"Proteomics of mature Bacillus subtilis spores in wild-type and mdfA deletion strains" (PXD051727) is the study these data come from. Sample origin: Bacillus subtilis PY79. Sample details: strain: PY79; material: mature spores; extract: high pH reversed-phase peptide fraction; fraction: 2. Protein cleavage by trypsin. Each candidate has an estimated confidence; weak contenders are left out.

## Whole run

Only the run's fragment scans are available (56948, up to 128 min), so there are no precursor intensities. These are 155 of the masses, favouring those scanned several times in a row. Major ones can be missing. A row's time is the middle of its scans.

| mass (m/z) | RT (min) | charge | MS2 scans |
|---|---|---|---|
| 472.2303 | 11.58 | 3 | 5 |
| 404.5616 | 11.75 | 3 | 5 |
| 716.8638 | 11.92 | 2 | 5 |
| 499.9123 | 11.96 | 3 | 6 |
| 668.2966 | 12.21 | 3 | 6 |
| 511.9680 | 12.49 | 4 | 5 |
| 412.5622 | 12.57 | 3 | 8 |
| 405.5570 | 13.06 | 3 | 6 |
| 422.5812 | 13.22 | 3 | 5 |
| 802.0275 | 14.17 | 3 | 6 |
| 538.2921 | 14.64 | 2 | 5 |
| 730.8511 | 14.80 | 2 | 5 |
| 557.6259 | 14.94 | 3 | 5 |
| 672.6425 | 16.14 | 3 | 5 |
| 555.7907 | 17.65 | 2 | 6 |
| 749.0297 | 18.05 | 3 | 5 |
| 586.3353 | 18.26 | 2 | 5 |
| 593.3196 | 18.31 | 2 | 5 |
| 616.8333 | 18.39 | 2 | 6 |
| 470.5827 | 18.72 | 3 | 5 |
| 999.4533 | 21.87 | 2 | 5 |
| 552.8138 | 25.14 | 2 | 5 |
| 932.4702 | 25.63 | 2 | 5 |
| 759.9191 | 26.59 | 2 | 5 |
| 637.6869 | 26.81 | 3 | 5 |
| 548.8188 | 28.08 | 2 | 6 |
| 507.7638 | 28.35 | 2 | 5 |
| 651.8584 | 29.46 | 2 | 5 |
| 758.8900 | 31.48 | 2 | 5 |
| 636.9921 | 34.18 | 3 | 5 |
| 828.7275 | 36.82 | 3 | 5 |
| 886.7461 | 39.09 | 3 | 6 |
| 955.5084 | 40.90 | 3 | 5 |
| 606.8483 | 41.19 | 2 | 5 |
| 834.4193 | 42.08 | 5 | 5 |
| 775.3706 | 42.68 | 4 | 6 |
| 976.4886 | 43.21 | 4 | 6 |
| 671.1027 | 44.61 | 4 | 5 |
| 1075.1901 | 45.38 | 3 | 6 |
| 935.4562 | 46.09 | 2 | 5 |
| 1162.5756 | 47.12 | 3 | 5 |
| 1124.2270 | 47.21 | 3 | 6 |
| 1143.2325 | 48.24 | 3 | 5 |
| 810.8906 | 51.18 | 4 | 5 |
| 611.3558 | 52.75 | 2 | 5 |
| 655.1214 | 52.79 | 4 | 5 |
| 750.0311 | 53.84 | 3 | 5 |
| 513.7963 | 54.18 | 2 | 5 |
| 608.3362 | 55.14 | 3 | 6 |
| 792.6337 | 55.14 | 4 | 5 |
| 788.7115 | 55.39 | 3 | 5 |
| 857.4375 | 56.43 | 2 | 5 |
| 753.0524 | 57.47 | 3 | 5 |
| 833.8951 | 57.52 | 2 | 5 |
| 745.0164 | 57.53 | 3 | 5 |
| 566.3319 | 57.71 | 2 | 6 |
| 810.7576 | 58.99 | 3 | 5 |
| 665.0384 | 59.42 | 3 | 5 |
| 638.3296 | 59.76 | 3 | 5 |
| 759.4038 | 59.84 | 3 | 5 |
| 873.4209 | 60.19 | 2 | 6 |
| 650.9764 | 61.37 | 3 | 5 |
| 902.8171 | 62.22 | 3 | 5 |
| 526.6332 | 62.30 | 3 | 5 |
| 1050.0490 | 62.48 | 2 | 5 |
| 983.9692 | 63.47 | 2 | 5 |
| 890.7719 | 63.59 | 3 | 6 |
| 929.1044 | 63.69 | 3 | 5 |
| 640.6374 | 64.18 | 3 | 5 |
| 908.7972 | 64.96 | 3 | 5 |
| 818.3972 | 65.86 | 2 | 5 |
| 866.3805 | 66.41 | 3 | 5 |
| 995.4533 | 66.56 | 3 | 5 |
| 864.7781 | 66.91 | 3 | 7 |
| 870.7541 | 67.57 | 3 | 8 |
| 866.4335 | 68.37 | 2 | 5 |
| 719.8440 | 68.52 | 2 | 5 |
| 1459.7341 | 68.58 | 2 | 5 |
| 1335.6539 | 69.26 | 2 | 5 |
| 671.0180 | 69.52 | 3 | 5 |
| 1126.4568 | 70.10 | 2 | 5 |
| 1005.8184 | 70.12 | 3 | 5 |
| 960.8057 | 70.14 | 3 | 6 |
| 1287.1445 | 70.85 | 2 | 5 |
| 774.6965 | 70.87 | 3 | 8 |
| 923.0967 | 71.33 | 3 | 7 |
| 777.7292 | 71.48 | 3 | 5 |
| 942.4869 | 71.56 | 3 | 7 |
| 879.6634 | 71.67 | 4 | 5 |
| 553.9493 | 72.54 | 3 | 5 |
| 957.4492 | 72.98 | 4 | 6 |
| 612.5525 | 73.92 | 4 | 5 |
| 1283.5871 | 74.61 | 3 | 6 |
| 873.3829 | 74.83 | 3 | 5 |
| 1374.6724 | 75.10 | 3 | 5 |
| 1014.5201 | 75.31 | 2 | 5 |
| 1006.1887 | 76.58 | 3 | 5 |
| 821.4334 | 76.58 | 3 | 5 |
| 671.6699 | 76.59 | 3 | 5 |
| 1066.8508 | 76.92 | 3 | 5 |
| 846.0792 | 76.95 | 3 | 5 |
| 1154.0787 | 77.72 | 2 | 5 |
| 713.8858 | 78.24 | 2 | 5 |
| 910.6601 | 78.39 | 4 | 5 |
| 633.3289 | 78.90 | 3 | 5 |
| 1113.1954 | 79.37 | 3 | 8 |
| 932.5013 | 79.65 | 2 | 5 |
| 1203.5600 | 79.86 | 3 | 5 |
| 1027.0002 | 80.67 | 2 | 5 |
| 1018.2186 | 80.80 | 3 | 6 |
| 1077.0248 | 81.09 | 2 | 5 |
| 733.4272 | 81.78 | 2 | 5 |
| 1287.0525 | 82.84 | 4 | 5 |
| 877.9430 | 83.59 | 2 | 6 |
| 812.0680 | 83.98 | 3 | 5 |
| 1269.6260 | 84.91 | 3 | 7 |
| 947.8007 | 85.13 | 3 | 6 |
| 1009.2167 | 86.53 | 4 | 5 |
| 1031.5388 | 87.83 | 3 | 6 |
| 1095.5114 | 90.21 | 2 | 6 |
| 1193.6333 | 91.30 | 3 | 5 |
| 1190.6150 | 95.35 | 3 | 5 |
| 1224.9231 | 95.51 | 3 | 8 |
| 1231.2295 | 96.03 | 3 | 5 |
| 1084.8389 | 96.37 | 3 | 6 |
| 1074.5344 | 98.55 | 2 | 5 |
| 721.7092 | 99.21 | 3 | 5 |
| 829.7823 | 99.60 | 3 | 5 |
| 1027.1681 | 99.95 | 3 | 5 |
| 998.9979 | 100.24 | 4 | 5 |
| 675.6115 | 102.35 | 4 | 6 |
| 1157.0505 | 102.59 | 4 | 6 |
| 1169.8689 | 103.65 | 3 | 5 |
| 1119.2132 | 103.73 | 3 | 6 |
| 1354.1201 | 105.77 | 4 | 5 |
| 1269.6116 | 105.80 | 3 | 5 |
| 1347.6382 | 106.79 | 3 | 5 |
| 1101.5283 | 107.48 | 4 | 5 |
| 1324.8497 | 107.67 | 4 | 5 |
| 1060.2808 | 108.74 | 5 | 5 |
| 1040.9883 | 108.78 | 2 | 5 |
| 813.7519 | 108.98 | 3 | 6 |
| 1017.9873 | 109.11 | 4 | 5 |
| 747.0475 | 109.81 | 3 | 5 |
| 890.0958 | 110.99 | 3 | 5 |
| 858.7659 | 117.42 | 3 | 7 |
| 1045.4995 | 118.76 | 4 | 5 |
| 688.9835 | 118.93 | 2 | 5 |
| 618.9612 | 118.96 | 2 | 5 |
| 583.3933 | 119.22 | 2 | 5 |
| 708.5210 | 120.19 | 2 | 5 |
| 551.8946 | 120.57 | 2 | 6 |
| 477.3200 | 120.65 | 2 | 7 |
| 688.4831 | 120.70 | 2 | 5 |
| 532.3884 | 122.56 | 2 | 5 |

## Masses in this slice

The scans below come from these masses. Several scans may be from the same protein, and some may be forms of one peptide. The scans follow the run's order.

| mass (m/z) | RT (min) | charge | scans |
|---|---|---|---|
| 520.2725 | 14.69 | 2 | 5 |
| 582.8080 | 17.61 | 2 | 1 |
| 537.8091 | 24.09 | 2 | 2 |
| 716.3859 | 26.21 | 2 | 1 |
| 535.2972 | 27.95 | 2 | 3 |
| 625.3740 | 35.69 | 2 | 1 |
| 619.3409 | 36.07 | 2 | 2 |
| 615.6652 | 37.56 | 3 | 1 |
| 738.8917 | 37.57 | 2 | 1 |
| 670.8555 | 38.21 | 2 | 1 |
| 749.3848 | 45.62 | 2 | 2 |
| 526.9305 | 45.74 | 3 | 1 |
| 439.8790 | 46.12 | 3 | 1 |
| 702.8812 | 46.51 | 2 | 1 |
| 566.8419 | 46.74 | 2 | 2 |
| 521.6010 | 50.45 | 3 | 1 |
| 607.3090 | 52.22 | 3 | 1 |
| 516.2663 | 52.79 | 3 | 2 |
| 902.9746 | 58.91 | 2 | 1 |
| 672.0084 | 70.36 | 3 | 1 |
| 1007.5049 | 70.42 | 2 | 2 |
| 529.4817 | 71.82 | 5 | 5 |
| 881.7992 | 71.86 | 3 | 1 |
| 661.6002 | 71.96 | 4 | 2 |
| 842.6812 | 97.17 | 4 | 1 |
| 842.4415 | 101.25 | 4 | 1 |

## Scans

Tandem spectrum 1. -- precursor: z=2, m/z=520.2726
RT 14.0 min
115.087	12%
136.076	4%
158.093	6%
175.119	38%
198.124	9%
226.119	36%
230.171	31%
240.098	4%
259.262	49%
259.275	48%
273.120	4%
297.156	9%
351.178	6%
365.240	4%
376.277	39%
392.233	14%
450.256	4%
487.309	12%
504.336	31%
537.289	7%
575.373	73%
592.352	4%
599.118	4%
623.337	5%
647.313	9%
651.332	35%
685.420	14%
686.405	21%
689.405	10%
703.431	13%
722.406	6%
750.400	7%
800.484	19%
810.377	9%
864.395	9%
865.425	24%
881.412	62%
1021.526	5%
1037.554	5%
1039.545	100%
Proposed peptides:
1. [TMT6plex]-YGSNVDR, firm, 99%
Peak labels: imm(Y) (136.08); y1-NH3 (158.09); y1 (175.12); cleaved tag (230.17); y2-NH3 (273.12); a1 (365.24); b2 (450.26); b3 (537.29); a4 (623.34); y6 (647.31); b4 (651.33); a5 (722.41); b5 (750.40); b6 (865.43); parent (1039.55)

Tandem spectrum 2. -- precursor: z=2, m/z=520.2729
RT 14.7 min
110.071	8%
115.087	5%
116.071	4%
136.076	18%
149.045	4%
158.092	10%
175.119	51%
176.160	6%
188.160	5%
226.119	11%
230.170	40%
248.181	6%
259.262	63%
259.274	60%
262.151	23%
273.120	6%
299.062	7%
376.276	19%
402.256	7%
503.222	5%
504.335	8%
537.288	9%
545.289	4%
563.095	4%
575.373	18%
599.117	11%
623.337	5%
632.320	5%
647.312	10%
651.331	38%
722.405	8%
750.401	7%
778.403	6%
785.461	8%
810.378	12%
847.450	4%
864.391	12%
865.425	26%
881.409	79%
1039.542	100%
Same precursor as scan 1. Shared peaks include scan 1's b3, b4, b5, b6, y1 and y6.
Proposed peptides:
1. [TMT6plex]-YGSNVDR, firm, 99%
Peak labels: imm(Y) (136.08); y1-NH3 (158.09); y1 (175.12); cleaved tag (230.17); y2-NH3 (273.12); b3 (537.29); a4 (623.34); y6 (647.31); b4 (651.33); a5 (722.41); b5 (750.40); b6 (865.43); parent (1039.54)

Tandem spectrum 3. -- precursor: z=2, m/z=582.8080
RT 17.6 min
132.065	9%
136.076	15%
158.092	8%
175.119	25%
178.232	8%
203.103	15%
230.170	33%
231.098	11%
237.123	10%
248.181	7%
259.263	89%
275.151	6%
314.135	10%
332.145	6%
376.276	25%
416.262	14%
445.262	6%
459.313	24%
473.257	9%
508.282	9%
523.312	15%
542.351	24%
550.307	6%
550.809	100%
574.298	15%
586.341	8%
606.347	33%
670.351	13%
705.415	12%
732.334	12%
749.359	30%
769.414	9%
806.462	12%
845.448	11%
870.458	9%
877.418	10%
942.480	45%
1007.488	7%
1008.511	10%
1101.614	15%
Proposed peptides:
1. RYGASVDQIR, firm, 99%
Peak labels: imm(Y) (136.08); y1-NH3 (158.09); y1 (175.12); y3 (416.26); parent-NH3^2+ (574.30); b7-NH3 (732.33); b7 (749.36); y8 (845.45); b8 (877.42); y9 (1008.51)

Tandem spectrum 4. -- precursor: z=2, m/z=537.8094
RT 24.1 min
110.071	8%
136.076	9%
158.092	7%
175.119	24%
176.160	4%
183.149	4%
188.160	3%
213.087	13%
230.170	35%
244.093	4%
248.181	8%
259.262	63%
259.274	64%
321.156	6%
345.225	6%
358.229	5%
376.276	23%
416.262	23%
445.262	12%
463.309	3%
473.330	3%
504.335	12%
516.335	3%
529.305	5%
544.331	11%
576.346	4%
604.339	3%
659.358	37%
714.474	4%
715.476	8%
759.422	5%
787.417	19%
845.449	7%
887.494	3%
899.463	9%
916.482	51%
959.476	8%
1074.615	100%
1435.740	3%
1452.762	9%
Compared with scan 3, the neutral mass is about 90.00 Da lighter. The peaks in common include that scan's y1 and y3. Moved by the same mass: that scan's b7 to 659.36 (b5 here), b8 to 787.42 (b6 here).
Proposed peptides:
1. [TMT6plex]-GASVDQIR, firm, 99%
Peak labels: y1-NH3 (158.09); y1 (175.12); cleaved tag (230.17); b2 (358.23); y3 (416.26); b3 (445.26); a4 (516.34); b4 (544.33); b5 (659.36); a6 (759.42); b6 (787.42); parent (1074.62)

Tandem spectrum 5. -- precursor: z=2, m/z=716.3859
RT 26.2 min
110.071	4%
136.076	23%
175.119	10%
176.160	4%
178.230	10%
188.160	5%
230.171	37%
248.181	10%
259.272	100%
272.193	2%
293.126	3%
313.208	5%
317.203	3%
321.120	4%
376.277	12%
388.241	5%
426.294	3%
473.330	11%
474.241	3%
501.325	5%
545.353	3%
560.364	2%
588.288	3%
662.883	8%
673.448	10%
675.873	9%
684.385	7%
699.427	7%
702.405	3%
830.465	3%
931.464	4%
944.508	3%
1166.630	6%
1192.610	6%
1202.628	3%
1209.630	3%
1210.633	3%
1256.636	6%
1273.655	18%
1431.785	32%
Proposed peptides:
1. [TMT6plex]-SAISNQNAIER, good, 85%
2. other, speculative, 15%
Peak labels: y1 (175.12); cleaved tag (230.17); b1 (317.20); b2 (388.24); a3 (473.33); b3 (501.33); b5-H2O (684.39); b5 (702.41); b6 (830.47); y8 (931.46); b7 (944.51); parent (1431.79)

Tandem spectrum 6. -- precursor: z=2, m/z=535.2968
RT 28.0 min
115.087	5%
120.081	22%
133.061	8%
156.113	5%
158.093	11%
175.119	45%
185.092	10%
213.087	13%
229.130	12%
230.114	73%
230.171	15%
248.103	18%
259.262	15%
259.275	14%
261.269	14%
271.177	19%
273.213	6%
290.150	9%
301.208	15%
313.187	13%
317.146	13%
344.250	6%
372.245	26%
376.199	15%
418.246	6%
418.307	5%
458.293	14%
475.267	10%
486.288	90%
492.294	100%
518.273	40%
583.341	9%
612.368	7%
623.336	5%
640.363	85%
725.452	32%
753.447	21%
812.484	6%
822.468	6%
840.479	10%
Proposed peptides:
1. [TMT6plex]-AANPGISPN, firm, 99%
Peak labels: y1 (133.06); int. SP (185.09); y2-NH3 (213.09); y2 (230.11); cleaved tag (230.17); a1 (273.21); b1 (301.21); y3 (317.15); a2 (344.25); b2 (372.25); a3 (458.29); b3 (486.29); b4 (583.34); a5 (612.37); b5-NH3 (623.34); b5 (640.36); a6 (725.45); b6 (753.45); a7 (812.48); b7-H2O (822.47); b7 (840.48)

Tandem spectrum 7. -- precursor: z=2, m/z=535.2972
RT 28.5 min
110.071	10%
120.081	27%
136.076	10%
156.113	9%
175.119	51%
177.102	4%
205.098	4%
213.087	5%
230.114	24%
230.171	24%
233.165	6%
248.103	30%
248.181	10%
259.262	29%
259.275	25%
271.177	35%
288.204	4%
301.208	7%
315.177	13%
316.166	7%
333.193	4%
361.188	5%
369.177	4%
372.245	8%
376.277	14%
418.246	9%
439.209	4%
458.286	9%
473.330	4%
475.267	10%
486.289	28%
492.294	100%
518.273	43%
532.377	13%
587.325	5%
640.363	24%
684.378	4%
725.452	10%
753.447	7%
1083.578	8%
Same precursor as scan 6. The peaks in common include scan 6's b1, b2, b3, b5, b6 and y2.
Proposed peptides:
1. [TMT6plex]-AANPGISPN, firm, 99%
Peak labels: y2-NH3 (213.09); y2 (230.11); cleaved tag (230.17); b1 (301.21); b2 (372.25); b3 (486.29); b5 (640.36); a6 (725.45); b6 (753.45)

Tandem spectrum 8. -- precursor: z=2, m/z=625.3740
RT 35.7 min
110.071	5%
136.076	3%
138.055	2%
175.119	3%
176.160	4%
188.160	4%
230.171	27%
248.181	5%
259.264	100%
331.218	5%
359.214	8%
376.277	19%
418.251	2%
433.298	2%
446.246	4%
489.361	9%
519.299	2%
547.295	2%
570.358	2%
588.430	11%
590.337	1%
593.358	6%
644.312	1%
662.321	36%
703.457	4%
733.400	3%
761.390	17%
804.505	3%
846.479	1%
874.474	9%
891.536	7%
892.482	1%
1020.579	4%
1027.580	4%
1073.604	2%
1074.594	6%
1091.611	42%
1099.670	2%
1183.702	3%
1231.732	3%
Proposed peptides:
1. [TMT6plex]-ESTDVIK[TMT6plex], firm, 99%
Peak labels: cleaved tag (230.17); a1 (331.22); b1 (359.21); y1 (376.28); a2 (418.25); b2 (446.25); y2 (489.36); a3 (519.30); b3 (547.30); y3 (588.43); b4-H2O (644.31); b4 (662.32); y4 (703.46); a5 (733.40); b5 (761.39); y5 (804.51); a6 (846.48); b6 (874.47); y6 (891.54)

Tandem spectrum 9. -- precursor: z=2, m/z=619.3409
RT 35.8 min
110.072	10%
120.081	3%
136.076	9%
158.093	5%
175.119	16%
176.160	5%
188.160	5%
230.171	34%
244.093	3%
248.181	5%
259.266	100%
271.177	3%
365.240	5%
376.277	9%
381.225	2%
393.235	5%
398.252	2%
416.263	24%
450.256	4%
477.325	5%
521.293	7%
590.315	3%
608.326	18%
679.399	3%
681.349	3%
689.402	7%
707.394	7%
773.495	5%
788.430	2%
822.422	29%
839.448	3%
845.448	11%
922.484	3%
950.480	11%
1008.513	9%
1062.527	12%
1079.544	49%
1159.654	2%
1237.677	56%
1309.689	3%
Against scan 3, this peptide measures about 73.07 Da heavier. The peaks in common include scan 3's y1, y3 and y8. Moved by the same mass: scan 3's b7 to 822.42 (b6 here), b8 to 950.48 (b7 here).
Proposed peptides:
1. [TMT6plex]-YGASVDQIR, firm, 99%
Peak labels: imm(Y) (136.08); y1-NH3 (158.09); y1 (175.12); cleaved tag (230.17); y2-NH3 (271.18); a1 (365.24); b1 (393.24); y3-H2O (398.25); y3 (416.26); b2 (450.26); b3 (521.29); b4-H2O (590.32); b4 (608.33); a5 (679.40); b5 (707.39); y7 (788.43); b6 (822.42); y8 (845.45); a7 (922.48); b7 (950.48); parent (1237.68)

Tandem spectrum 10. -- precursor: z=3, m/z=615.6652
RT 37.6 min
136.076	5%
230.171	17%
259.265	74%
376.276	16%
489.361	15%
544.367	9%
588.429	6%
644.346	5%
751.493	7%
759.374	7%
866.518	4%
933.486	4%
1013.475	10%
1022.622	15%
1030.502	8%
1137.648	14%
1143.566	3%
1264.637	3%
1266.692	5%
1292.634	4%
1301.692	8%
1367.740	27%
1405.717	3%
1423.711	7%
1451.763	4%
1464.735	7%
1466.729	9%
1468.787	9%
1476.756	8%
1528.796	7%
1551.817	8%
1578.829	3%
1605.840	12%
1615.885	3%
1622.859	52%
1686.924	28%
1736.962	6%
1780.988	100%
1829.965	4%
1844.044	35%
Proposed peptides:
1. [TMT6plex]-M[Oxidation]TTEDRDYVIK[TMT6plex], firm, 99%
Peak labels: imm(Y) (136.08); cleaved tag (230.17); y1 (376.28); y2 (489.36); y3 (588.43); b4-CH4SO (644.35); y4 (751.49); b5-CH4SO (759.37); y5 (866.52); y6 (1022.62); b7-CH4SO (1030.50); y7 (1137.65); y8 (1266.69); b9-CH4SO (1292.63); y9 (1367.74); b10-CH4SO (1405.72); y10-NH3 (1451.76); y10 (1468.79)

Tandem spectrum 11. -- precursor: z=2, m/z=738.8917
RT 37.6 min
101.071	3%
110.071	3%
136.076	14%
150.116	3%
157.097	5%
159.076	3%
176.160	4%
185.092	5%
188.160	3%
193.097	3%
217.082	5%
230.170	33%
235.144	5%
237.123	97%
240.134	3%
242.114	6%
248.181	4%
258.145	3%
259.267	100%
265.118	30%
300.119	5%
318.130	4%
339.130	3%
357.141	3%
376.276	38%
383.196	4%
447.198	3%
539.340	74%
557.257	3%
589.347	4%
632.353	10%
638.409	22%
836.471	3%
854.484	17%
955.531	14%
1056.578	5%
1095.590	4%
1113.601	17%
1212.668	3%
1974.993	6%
Proposed peptides:
1. TYVGTTDTVYK[TMT6plex], firm, 99%
Peak labels: imm(Y) (136.08); int. VG (157.10); int. GT (159.08); int. TD (217.08); cleaved tag (230.17); a2 (237.12); int. VGT-H2O (240.13); int. VGT (258.15); b2 (265.12); int. TTD-H2O (300.12); int. TTD (318.13); y1 (376.28); y2 (539.34); y3 (638.41); y5-H2O (836.47); y5 (854.48); y6 (955.53); y7 (1056.58); y8-H2O (1095.59); y8 (1113.60); y9 (1212.67)

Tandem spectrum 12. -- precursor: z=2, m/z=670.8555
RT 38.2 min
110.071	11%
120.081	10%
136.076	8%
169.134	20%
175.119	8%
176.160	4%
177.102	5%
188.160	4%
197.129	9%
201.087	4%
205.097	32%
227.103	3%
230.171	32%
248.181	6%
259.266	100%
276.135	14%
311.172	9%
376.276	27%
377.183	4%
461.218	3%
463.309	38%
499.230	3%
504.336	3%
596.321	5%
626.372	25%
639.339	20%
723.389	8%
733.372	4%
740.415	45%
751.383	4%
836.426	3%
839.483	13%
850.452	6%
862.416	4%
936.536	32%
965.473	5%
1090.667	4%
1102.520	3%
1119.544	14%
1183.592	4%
Proposed peptides:
1. FGAEPVNYSK[TMT6plex], firm, 99%
Peak labels: imm(F) (120.08); imm(Y) (136.08); int. PV-CO (169.13); a2 (177.10); int. PV (197.13); int. AE (201.09); b2 (205.10); int. EP (227.10); cleaved tag (230.17); b3 (276.14); int. PVN (311.17); y1 (376.28); int. VNY (377.18); y2 (463.31); y3 (626.37); y4-NH3 (723.39); y4 (740.42); y5 (839.48); y6 (936.54)

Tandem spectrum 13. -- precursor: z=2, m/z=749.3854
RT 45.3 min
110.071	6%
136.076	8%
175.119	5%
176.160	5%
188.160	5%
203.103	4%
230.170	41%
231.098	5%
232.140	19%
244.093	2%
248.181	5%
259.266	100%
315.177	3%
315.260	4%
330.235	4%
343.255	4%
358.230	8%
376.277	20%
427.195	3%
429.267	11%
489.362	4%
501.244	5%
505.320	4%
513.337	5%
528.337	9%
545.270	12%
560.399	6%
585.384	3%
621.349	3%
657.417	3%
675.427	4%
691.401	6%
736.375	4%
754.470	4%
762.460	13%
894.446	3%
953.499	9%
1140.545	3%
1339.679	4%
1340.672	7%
Proposed peptides:
1. [TMT6plex]-QAVYFDTPDGR, good, 90%
Peak labels: imm(Y) (136.08); y1 (175.12); cleaved tag (230.17); y2 (232.14); a1 (330.24); b1 (358.23); y4-NH3 (427.20); b2 (429.27); b3 (528.34); y5 (545.27); b4 (691.40); b6 (953.50); y10 (1140.55)

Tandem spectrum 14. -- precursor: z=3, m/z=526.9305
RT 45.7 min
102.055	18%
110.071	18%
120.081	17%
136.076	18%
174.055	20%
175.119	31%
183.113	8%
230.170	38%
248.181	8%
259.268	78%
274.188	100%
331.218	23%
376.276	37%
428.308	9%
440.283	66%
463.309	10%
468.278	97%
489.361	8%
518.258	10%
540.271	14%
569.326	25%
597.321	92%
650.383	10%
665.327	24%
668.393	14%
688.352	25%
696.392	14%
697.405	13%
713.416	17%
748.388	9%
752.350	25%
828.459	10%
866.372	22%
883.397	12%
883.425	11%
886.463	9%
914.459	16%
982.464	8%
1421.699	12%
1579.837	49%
Proposed peptides:
1. [TMT6plex]-THEVW[Dioxidation]FEDVR, good, 90%
Peak labels: imm(E) (102.06); imm(H) (110.07); imm(F) (120.08); y1 (175.12); cleaved tag (230.17); y2 (274.19); b1 (331.22); a2 (440.28); b2 (468.28); y4 (518.26); a3 (569.33); b3 (597.32); y5 (665.33); a4 (668.39); b4 (696.39); y6-NH3 (866.37); y6 (883.40); a5 (886.46); b5 (914.46); y7 (982.46)

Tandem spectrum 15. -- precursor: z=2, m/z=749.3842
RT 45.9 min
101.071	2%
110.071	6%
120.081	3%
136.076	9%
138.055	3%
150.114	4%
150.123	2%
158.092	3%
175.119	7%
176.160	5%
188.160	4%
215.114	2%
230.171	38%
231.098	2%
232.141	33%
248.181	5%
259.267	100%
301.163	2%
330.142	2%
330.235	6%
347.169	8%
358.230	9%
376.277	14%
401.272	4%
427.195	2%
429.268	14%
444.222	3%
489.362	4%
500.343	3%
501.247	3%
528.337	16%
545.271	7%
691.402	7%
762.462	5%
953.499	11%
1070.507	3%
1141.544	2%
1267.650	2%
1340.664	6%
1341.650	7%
Same precursor as scan 13. Recurring here: that scan's b1, b2, b3, b4, b6, y1, y2 and y5.
Proposed peptides:
1. [TMT6plex]-QAVYFDTPDGR, firm, 99%
Peak labels: imm(Q) (101.07); imm(F) (120.08); imm(Y) (136.08); y1-NH3 (158.09); y1 (175.12); y2-NH3 (215.11); cleaved tag (230.17); y2 (232.14); y3-NH3 (330.14); a1 (330.24); y3 (347.17); b1 (358.23); a2 (401.27); y4-NH3 (427.20); b2 (429.27); y4 (444.22); a3 (500.34); b3 (528.34); y5 (545.27); b4 (691.40); b6 (953.50)

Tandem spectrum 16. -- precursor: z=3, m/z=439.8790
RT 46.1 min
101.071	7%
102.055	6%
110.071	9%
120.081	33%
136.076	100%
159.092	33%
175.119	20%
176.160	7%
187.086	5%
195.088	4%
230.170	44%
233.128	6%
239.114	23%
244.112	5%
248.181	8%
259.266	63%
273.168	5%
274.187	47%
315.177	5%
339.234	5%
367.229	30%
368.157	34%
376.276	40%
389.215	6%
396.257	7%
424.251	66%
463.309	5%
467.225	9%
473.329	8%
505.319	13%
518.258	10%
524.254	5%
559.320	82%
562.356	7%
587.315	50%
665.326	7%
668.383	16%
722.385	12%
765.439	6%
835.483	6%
Against scan 14, the neutral mass is about 261.15 Da lighter. Recurring here: that scan's y1, y2, y4 and y5.
Proposed peptides:
1. THEVWFEDVR, firm, 99%
Peak labels: imm(E) (102.06); imm(H) (110.07); imm(F) (120.08); imm(W) (159.09); y1 (175.12); b2 (239.11); y2 (274.19); b3 (368.16); y3 (389.22); b4 (467.23); y4 (518.26); y5 (665.33)

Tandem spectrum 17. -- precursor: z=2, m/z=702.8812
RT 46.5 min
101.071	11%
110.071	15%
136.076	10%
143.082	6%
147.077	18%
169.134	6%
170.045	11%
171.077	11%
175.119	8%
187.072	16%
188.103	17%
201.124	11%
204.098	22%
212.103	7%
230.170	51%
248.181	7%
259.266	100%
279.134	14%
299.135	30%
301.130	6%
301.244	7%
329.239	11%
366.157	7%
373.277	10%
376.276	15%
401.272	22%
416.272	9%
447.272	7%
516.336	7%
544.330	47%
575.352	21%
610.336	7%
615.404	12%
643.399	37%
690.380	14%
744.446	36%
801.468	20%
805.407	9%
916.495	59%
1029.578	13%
Proposed peptides:
1. [TMT6plex]-VSQVTGN[Deamidated]LTAGQ, firm, 99%
Peak labels: imm(Q) (101.07); y1 (147.08); y2-NH3 (187.07); int. VT (201.12); y2 (204.10); cleaved tag (230.17); a1 (301.24); b1 (329.24); b2 (416.27); a3 (516.34); b3 (544.33); a4 (615.40); b4 (643.40); b5 (744.45); b6 (801.47); b7 (916.50); b8 (1029.58)

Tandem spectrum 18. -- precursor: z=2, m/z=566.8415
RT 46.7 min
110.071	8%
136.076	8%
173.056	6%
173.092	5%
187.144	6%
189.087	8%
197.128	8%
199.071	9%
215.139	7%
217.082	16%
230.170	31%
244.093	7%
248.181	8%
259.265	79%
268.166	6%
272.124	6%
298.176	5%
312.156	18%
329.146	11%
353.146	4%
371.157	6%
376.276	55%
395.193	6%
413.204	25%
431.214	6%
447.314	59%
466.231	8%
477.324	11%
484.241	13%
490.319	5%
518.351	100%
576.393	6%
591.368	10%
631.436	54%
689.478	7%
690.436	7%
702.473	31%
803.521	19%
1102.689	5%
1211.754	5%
Proposed peptides:
1. DTLTAIAAK[TMT6plex], firm, 99%
Peak labels: int. TA (173.09); int. TL-CO (187.14); a2 (189.09); int. TL-H2O (197.13); b2-H2O (199.07); int. TL (215.14); b2 (217.08); cleaved tag (230.17); b3-H2O (312.16); y1 (376.28); b4-H2O (413.20); b4 (431.21); y2 (447.31); b5-H2O (484.24); y3 (518.35); y4 (631.44); y5 (702.47); y6 (803.52)

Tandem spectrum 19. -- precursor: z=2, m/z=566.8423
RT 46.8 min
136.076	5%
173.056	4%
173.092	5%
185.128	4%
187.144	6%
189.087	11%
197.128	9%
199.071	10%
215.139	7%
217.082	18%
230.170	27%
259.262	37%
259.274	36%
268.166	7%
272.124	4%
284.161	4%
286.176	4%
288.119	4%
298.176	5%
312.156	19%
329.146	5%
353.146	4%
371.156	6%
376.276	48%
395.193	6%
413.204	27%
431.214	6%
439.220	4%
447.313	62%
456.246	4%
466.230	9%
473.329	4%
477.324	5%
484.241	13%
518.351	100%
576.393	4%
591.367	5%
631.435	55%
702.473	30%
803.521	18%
The same precursor as scan 18 and at about the same time. Shared peaks include scan 18's b2, b4, y1, y2, y3, y4, y5 and y6.
Proposed peptides:
1. DTLTAIAAK[TMT6plex], firm, 99%
Peak labels: int. TA (173.09); int. AI (185.13); int. TL-CO (187.14); a2 (189.09); int. TL-H2O (197.13); b2-H2O (199.07); int. TL (215.14); b2 (217.08); cleaved tag (230.17); int. LTA-H2O (268.17); int. LTA (286.18); b3-H2O (312.16); y1 (376.28); b4-H2O (413.20); b4 (431.21); y2 (447.31); b5-H2O (484.24); y3 (518.35); y4 (631.44); y5 (702.47); y6 (803.52)

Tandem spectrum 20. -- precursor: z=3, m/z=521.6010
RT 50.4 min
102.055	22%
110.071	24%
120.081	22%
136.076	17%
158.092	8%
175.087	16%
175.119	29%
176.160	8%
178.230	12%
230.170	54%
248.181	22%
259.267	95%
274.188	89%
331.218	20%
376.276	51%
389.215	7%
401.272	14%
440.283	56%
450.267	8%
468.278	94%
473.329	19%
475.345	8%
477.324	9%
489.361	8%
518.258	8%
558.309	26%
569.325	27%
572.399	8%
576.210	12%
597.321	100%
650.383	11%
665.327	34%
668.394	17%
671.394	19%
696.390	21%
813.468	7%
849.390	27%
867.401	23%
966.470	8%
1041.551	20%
Relative to scan 16, the neutral mass is about 245.17 Da heavier. The peaks in common include that scan's y1, y2, y3, y4 and y5.
Proposed peptides:
1. [TMT6plex]-THEVW[Oxidation]FEDVR, good, 90%
Peak labels: imm(E) (102.06); imm(H) (110.07); imm(F) (120.08); y1-NH3 (158.09); y1 (175.12); cleaved tag (230.17); y2 (274.19); b1 (331.22); y3 (389.22); a2 (440.28); b2-H2O (450.27); b2 (468.28); y4 (518.26); a3 (569.33); b3 (597.32); y5 (665.33); a4 (668.39); b4 (696.39); y6-H2O (849.39); y6 (867.40); y7 (966.47)

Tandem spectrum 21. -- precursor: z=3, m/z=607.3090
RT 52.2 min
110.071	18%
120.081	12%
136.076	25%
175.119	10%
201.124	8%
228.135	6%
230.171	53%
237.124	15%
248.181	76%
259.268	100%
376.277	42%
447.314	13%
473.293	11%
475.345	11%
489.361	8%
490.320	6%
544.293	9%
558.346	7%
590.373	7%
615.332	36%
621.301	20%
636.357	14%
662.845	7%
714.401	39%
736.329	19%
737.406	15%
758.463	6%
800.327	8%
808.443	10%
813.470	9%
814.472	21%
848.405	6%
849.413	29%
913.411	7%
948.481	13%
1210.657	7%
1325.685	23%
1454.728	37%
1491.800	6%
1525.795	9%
Proposed peptides:
1. TYK[TMT6plex]DAVIDFM[Oxidation]SER, fair, 75%
2. other, speculative, 25%
Peak labels: imm(F) (120.08); imm(Y) (136.08); y1 (175.12); cleaved tag (230.17); a2 (237.12); y5-CH4SO (621.30); y6-CH4SO (736.33); b4 (737.41); y6 (800.33); b5 (808.44); y7-CH4SO (849.41); y7 (913.41); y8-CH4SO (948.48); y11-CH4SO (1491.80)

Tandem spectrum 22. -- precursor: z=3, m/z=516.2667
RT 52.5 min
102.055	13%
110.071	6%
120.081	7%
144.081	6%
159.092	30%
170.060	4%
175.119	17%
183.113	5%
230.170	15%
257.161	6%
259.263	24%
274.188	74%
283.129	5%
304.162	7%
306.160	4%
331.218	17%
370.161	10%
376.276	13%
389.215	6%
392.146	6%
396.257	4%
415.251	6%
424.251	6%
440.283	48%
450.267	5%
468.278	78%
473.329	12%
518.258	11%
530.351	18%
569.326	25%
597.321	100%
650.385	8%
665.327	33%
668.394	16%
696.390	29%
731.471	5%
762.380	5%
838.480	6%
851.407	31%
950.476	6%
Relative to scan 16, the neutral mass is about 229.16 Da heavier. The peaks in common include that scan's y1, y2, y3, y4 and y5. Shifted by that mass: scan 16's b2 to 468.28, b3 to 597.32, b4 to 696.39.
Proposed peptides:
1. [TMT6plex]-THEVWFEDVR, firm, 99%
Peak labels: imm(E) (102.06); imm(H) (110.07); imm(F) (120.08); imm(W) (159.09); y1 (175.12); cleaved tag (230.17); y2-NH3 (257.16); y2 (274.19); b1 (331.22); y3 (389.22); int. FED (392.15); a2 (440.28); b2-H2O (450.27); b2 (468.28); y4 (518.26); a3 (569.33); b3 (597.32); y5 (665.33); a4 (668.39); b4 (696.39); y6 (851.41); y7 (950.48)

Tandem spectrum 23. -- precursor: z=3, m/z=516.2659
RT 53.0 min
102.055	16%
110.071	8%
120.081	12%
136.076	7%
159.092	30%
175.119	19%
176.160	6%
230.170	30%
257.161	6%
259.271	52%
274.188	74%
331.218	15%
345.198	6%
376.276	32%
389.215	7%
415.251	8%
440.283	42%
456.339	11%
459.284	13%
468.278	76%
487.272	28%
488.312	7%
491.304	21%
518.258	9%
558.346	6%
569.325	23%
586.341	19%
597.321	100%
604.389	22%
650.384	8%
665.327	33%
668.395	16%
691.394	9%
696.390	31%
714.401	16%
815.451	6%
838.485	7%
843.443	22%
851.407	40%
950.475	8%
Same precursor as scan 22. Shared peaks include scan 22's b4, y1, y2, y3, y4, y5, y6 and y7.
Proposed peptides:
1. [TMT6plex]-THEVWFEDVR, firm, 99%
Peak labels: imm(E) (102.06); imm(H) (110.07); imm(F) (120.08); imm(W) (159.09); y1 (175.12); cleaved tag (230.17); y2-NH3 (257.16); y2 (274.19); b1 (331.22); y3 (389.22); a2 (440.28); b2 (468.28); y4 (518.26); a3 (569.33); b3 (597.32); y5 (665.33); a4 (668.40); b4 (696.39); y6 (851.41); y7 (950.48)
Apparently also in the isolation window: [TMT6plex]-EQVQEVLDK[TMT6plex]/3 at m/z 515.97, with y1 (376.28); b2 (487.27); y2 (491.30); b3 (586.34); y3 (604.39); b4 (714.40); b5 (843.44)

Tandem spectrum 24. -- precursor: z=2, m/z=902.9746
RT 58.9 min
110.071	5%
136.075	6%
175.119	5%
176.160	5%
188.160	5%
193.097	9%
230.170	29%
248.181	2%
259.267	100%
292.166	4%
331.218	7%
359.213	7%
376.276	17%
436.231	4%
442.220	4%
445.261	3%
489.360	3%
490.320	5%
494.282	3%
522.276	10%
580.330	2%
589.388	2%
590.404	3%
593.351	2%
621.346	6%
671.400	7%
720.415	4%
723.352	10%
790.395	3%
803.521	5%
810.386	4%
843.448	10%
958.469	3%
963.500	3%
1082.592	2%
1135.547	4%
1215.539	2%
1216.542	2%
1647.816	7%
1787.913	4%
Proposed peptides:
1. [TMT6plex]-TNYDSFEETIK[TMT6plex], firm, 99%
Peak labels: imm(Y) (136.08); cleaved tag (230.17); b1 (331.22); y1 (376.28); b2 (445.26); y2 (489.36); a3 (580.33); y3 (590.40); b4 (723.35); b5 (810.39); y7 (1082.59); b8 (1215.54); b8 isotope (1216.54)

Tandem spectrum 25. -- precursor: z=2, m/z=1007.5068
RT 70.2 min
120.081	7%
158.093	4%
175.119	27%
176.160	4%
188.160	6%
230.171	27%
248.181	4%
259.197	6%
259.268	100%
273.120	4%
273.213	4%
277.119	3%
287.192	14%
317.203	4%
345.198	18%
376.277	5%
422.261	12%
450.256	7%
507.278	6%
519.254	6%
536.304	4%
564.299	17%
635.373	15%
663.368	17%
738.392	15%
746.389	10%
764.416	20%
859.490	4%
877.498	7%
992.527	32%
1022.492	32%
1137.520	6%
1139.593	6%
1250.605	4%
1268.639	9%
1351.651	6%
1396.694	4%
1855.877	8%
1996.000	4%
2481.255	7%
Proposed peptides:
1. [TMT6plex]-GYGGVTIDFEQVSAADR, firm, 99%
Peak labels: imm(F) (120.08); y1-NH3 (158.09); y1 (175.12); cleaved tag (230.17); a1 (259.20); y2-NH3 (273.12); int. FE (277.12); b1 (287.19); a2 (422.26); b2 (450.26); b3 (507.28); y5 (519.25); a4 (536.30); b4 (564.30); a5 (635.37); b5 (663.37); b6 (764.42); b7-H2O (859.49); b7 (877.50); b8 (992.53); y9 (1022.49); y10 (1137.52); b9 (1139.59); y11 (1250.61); b10 (1268.64); y12 (1351.65); b11 (1396.69)

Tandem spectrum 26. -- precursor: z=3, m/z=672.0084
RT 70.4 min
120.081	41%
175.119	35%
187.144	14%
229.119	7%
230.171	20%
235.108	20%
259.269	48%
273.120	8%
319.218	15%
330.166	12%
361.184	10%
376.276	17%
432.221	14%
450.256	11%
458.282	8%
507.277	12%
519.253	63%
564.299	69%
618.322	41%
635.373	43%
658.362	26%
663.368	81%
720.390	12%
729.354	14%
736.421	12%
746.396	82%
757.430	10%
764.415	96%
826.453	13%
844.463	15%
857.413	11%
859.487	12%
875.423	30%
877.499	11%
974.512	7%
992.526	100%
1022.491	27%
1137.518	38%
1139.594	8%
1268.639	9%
The same neutral mass as scan 25, at another charge and at about the same time. Shared peaks include that scan's b7, b8, b9, b10, y1, y5, y9 and y10.
Proposed peptides:
1. [TMT6plex]-GYGGVTIDFEQVSAADR, firm, 99%
Peak labels: imm(F) (120.08); y1 (175.12); int. ID (229.12); cleaved tag (230.17); y2-NH3 (273.12); int. TID (330.17); y3 (361.18); y4 (432.22); b2 (450.26); b3 (507.28); y5 (519.25); b4 (564.30); y6 (618.32); a5 (635.37); b5 (663.37); y7-NH3 (729.35); a6 (736.42); b6 (764.42); y8-H2O (857.41); b7-H2O (859.49); y8 (875.42); b7 (877.50); b8-H2O (974.51); b8 (992.53); y9 (1022.49); y10 (1137.52); b9 (1139.59); b10 (1268.64)

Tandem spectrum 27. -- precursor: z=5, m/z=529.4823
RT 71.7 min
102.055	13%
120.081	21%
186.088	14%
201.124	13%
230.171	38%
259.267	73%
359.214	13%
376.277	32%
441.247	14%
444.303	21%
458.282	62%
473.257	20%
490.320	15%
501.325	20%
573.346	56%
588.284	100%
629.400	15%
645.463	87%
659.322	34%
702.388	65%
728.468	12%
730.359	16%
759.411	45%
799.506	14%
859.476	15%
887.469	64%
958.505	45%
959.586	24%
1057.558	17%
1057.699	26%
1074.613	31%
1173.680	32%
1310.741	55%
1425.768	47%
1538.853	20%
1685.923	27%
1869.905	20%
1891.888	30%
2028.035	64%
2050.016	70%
Proposed peptides:
1. [TMT6plex]-ENDAAEVFIDHVDQADIRK[TMT6plex], firm, 99%
Peak labels: imm(E) (102.06); imm(F) (120.08); cleaved tag (230.17); b1 (359.21); y1 (376.28); b2 (473.26); b3 (588.28); y3 (645.46); b4 (659.32); b5 (730.36); y6 (959.59); y7 (1074.61); y8 (1173.68); y9 (1310.74); y10 (1425.77); y11 (1538.85); y12 (1685.92)

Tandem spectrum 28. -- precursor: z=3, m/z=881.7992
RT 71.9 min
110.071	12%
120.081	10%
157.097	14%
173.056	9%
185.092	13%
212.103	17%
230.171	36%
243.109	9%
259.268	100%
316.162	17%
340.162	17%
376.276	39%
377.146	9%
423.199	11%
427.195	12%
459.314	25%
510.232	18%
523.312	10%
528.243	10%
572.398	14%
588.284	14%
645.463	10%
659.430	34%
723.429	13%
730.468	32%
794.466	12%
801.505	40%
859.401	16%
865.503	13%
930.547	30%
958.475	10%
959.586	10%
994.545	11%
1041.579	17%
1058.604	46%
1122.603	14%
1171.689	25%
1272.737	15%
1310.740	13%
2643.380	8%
Same neutral mass as scan 27, in a different charge state and at about the same time. The peaks in common include that scan's b3, y1, y3, y6 and y9.
Proposed peptides:
1. [TMT6plex]-ENDAAEVFIDHVDQADIRK[TMT6plex], good, 90%
Peak labels: imm(H) (110.07); imm(F) (120.08); cleaved tag (230.17); y1 (376.28); b3 (588.28); y3 (645.46); b6 (859.40); b7 (958.48); y6 (959.59); y9 (1310.74); parent (2643.38)

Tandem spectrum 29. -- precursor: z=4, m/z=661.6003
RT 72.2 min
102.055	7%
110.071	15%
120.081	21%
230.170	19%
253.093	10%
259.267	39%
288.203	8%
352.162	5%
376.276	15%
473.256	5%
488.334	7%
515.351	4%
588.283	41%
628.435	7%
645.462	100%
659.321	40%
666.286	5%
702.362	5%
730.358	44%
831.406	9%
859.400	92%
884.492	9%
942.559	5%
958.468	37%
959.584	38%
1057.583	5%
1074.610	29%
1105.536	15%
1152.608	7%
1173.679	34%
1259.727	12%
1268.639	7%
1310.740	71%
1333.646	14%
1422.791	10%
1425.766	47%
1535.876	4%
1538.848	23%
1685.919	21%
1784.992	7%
Same neutral mass as scan 27, in a different charge state and at about the same time. Recurring here: that scan's y3, y6, y7, y8, y9, y10, y11 and y12.
Proposed peptides:
1. [TMT6plex]-ENDAAEVFIDHVDQADIRK[TMT6plex], firm, 99%
Peak labels: imm(E) (102.06); imm(H) (110.07); imm(F) (120.08); cleaved tag (230.17); int. DH (253.09); int. DHV (352.16); y1 (376.28); b2 (473.26); y2-NH3 (515.35); b3 (588.28); y3-NH3 (628.44); y3 (645.46); b4 (659.32); a5 (702.36); b5 (730.36); a6 (831.41); b6 (859.40); y13-NH3^2+ (884.49); y6-NH3 (942.56); b7 (958.47); y6 (959.58); y7-NH3 (1057.58); y7 (1074.61); b8 (1105.54); y8 (1173.68); y9 (1310.74); b10 (1333.65); y10 (1425.77); y11 (1538.85); y12 (1685.92); y13 (1784.99)

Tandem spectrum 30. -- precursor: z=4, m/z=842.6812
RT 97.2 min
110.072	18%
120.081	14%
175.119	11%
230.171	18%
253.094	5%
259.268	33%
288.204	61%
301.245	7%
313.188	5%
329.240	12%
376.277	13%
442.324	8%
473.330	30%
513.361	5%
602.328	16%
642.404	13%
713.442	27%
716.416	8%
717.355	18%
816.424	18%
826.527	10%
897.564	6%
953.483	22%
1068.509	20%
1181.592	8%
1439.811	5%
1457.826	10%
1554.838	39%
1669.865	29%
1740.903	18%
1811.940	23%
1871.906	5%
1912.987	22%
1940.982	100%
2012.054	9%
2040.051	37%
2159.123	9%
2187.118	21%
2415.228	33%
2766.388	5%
Proposed peptides:
1. [TMT6plex]-VLAEAIAEGAREN[Deamidated]DAAEVFIDHVDQADIR, good, 95%
Peak labels: imm(H) (110.07); imm(F) (120.08); y1 (175.12); cleaved tag (230.17); int. DH (253.09); y2 (288.20); a1 (301.25); b1 (329.24); b2 (442.32); b3 (513.36); y5 (602.33); b4 (642.40); b5 (713.44); y6 (717.36); y7 (816.42); b6 (826.53); b7 (897.56); y8 (953.48); y9 (1068.51); y10 (1181.59); b12 (1439.81); b13 (1554.84); b14 (1669.87); b15 (1740.90); b16 (1811.94); a17 (1912.99); b17 (1940.98); a18 (2012.05); b18 (2040.05); a19 (2159.12); b19 (2187.12); b21 (2415.23); b24 (2766.39)

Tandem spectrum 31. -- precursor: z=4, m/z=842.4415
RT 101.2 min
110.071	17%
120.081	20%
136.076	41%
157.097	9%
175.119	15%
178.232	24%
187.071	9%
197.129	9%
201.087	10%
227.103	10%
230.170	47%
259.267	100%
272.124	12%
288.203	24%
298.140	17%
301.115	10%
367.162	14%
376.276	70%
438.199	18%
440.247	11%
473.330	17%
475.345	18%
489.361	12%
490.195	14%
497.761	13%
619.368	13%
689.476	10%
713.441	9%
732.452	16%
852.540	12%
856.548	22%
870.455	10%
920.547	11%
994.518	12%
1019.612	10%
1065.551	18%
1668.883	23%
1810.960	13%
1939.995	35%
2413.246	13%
Compared with scan 30, this peptide measures about 0.96 Da lighter. The peaks in common include scan 30's b5, y1 and y2. Shifted by that mass: that scan's b14 to 1668.88, b16 to 1810.96, b17 to 1940.00.
Proposed peptides:
1. [TMT6plex]-VLAEAIAEGARENDAAEVFIDHVDQADIR, good, 90%
Peak labels: imm(H) (110.07); imm(F) (120.08); y1 (175.12); cleaved tag (230.17); int. AEA (272.12); y2 (288.20); int. NDA (301.12); b5 (713.44); b15^2+ (870.46); b14 (1668.88); b16 (1810.96); b17 (1940.00)

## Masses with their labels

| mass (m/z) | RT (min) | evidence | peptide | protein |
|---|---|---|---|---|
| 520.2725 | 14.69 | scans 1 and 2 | [TMT6plex]-YGSNVDR | glpD |
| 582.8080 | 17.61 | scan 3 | RYGASVDQIR | ydhD |
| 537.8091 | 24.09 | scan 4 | [TMT6plex]-GASVDQIR | ydhD |
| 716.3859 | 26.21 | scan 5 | [TMT6plex]-SAISNQNAIER | ydhD |
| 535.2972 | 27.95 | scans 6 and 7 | [TMT6plex]-AANPGISPN | ydhD |
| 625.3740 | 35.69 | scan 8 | [TMT6plex]-ESTDVIK[TMT6plex] | yhaH |
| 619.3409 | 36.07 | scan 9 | [TMT6plex]-YGASVDQIR | ydhD |
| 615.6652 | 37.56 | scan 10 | [TMT6plex]-M[Oxidation]TTEDRDYVIK[TMT6plex] | glpD |
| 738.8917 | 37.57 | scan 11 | TYVGTTDTVYK[TMT6plex] | glpD |
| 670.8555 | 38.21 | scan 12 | FGAEPVNYSK[TMT6plex] | glpD |
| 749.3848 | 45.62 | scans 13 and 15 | [TMT6plex]-QAVYFDTPDGR | glpD |
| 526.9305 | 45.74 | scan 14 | [TMT6plex]-THEVW[Dioxidation]FEDVR | ydhD |
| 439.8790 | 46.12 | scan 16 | THEVWFEDVR | ydhD |
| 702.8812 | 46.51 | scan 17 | [TMT6plex]-VSQVTGN[Deamidated]LTAGQ | yhcB |
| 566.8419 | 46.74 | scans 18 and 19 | DTLTAIAAK[TMT6plex] | ydhD |
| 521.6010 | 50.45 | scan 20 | [TMT6plex]-THEVW[Oxidation]FEDVR | ydhD |
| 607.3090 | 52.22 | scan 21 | TYK[TMT6plex]DAVIDFM[Oxidation]SER (uncertain) | glpD, if the peptide is right |
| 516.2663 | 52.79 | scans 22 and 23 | [TMT6plex]-THEVWFEDVR | ydhD |
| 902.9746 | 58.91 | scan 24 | [TMT6plex]-TNYDSFEETIK[TMT6plex] | yhaH |
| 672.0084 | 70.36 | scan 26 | [TMT6plex]-GYGGVTIDFEQVSAADR | ydhD |
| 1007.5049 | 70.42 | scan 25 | [TMT6plex]-GYGGVTIDFEQVSAADR | ydhD |
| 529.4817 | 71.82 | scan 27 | [TMT6plex]-ENDAAEVFIDHVDQADIRK[TMT6plex] | yhcB |
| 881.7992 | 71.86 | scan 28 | [TMT6plex]-ENDAAEVFIDHVDQADIRK[TMT6plex] | yhcB |
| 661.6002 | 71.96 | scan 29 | [TMT6plex]-ENDAAEVFIDHVDQADIRK[TMT6plex] | yhcB |
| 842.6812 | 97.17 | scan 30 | [TMT6plex]-VLAEAIAEGAREN[Deamidated]DAAEVFIDHVDQADIR | yhcB |
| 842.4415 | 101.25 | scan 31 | [TMT6plex]-VLAEAIAEGARENDAAEVFIDHVDQADIR | yhcB |

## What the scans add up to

- Scans 1, 2, 10, 11, 12, 13 and 15: 5 peptides of Aerobic glycerol-3-phosphate dehydrogenase (glpD, P18158). These scans cover residues 187-196, 270-280, 291-301, 309-319 and 452-458 of its 555 residues. Scan 21 may belong here too.
- Scans 3, 4, 5, 6, 7, 9, 14, 16, 18, 19, 20, 22, 23, 25 and 26: 8 peptides of Putative sporulation-specific glycosylase YdhD (ydhD, O05495). These scans cover residues 18-27, 56-64, 74-82, 203-219, 331-341 and 369-378 of its 420 residues.
- Scans 8 and 24: 2 peptides of Uncharacterized membrane protein YhaH (yhaH, O07516). These scans cover residues 39-49 and 68-74 of its 118 residues.
- Scans 17, 27, 28, 29, 30 and 31: 3 peptides of Uncharacterized protein YhcB (yhcB, P54586). These scans cover residues 16-45 and 165-176 of its 176 residues.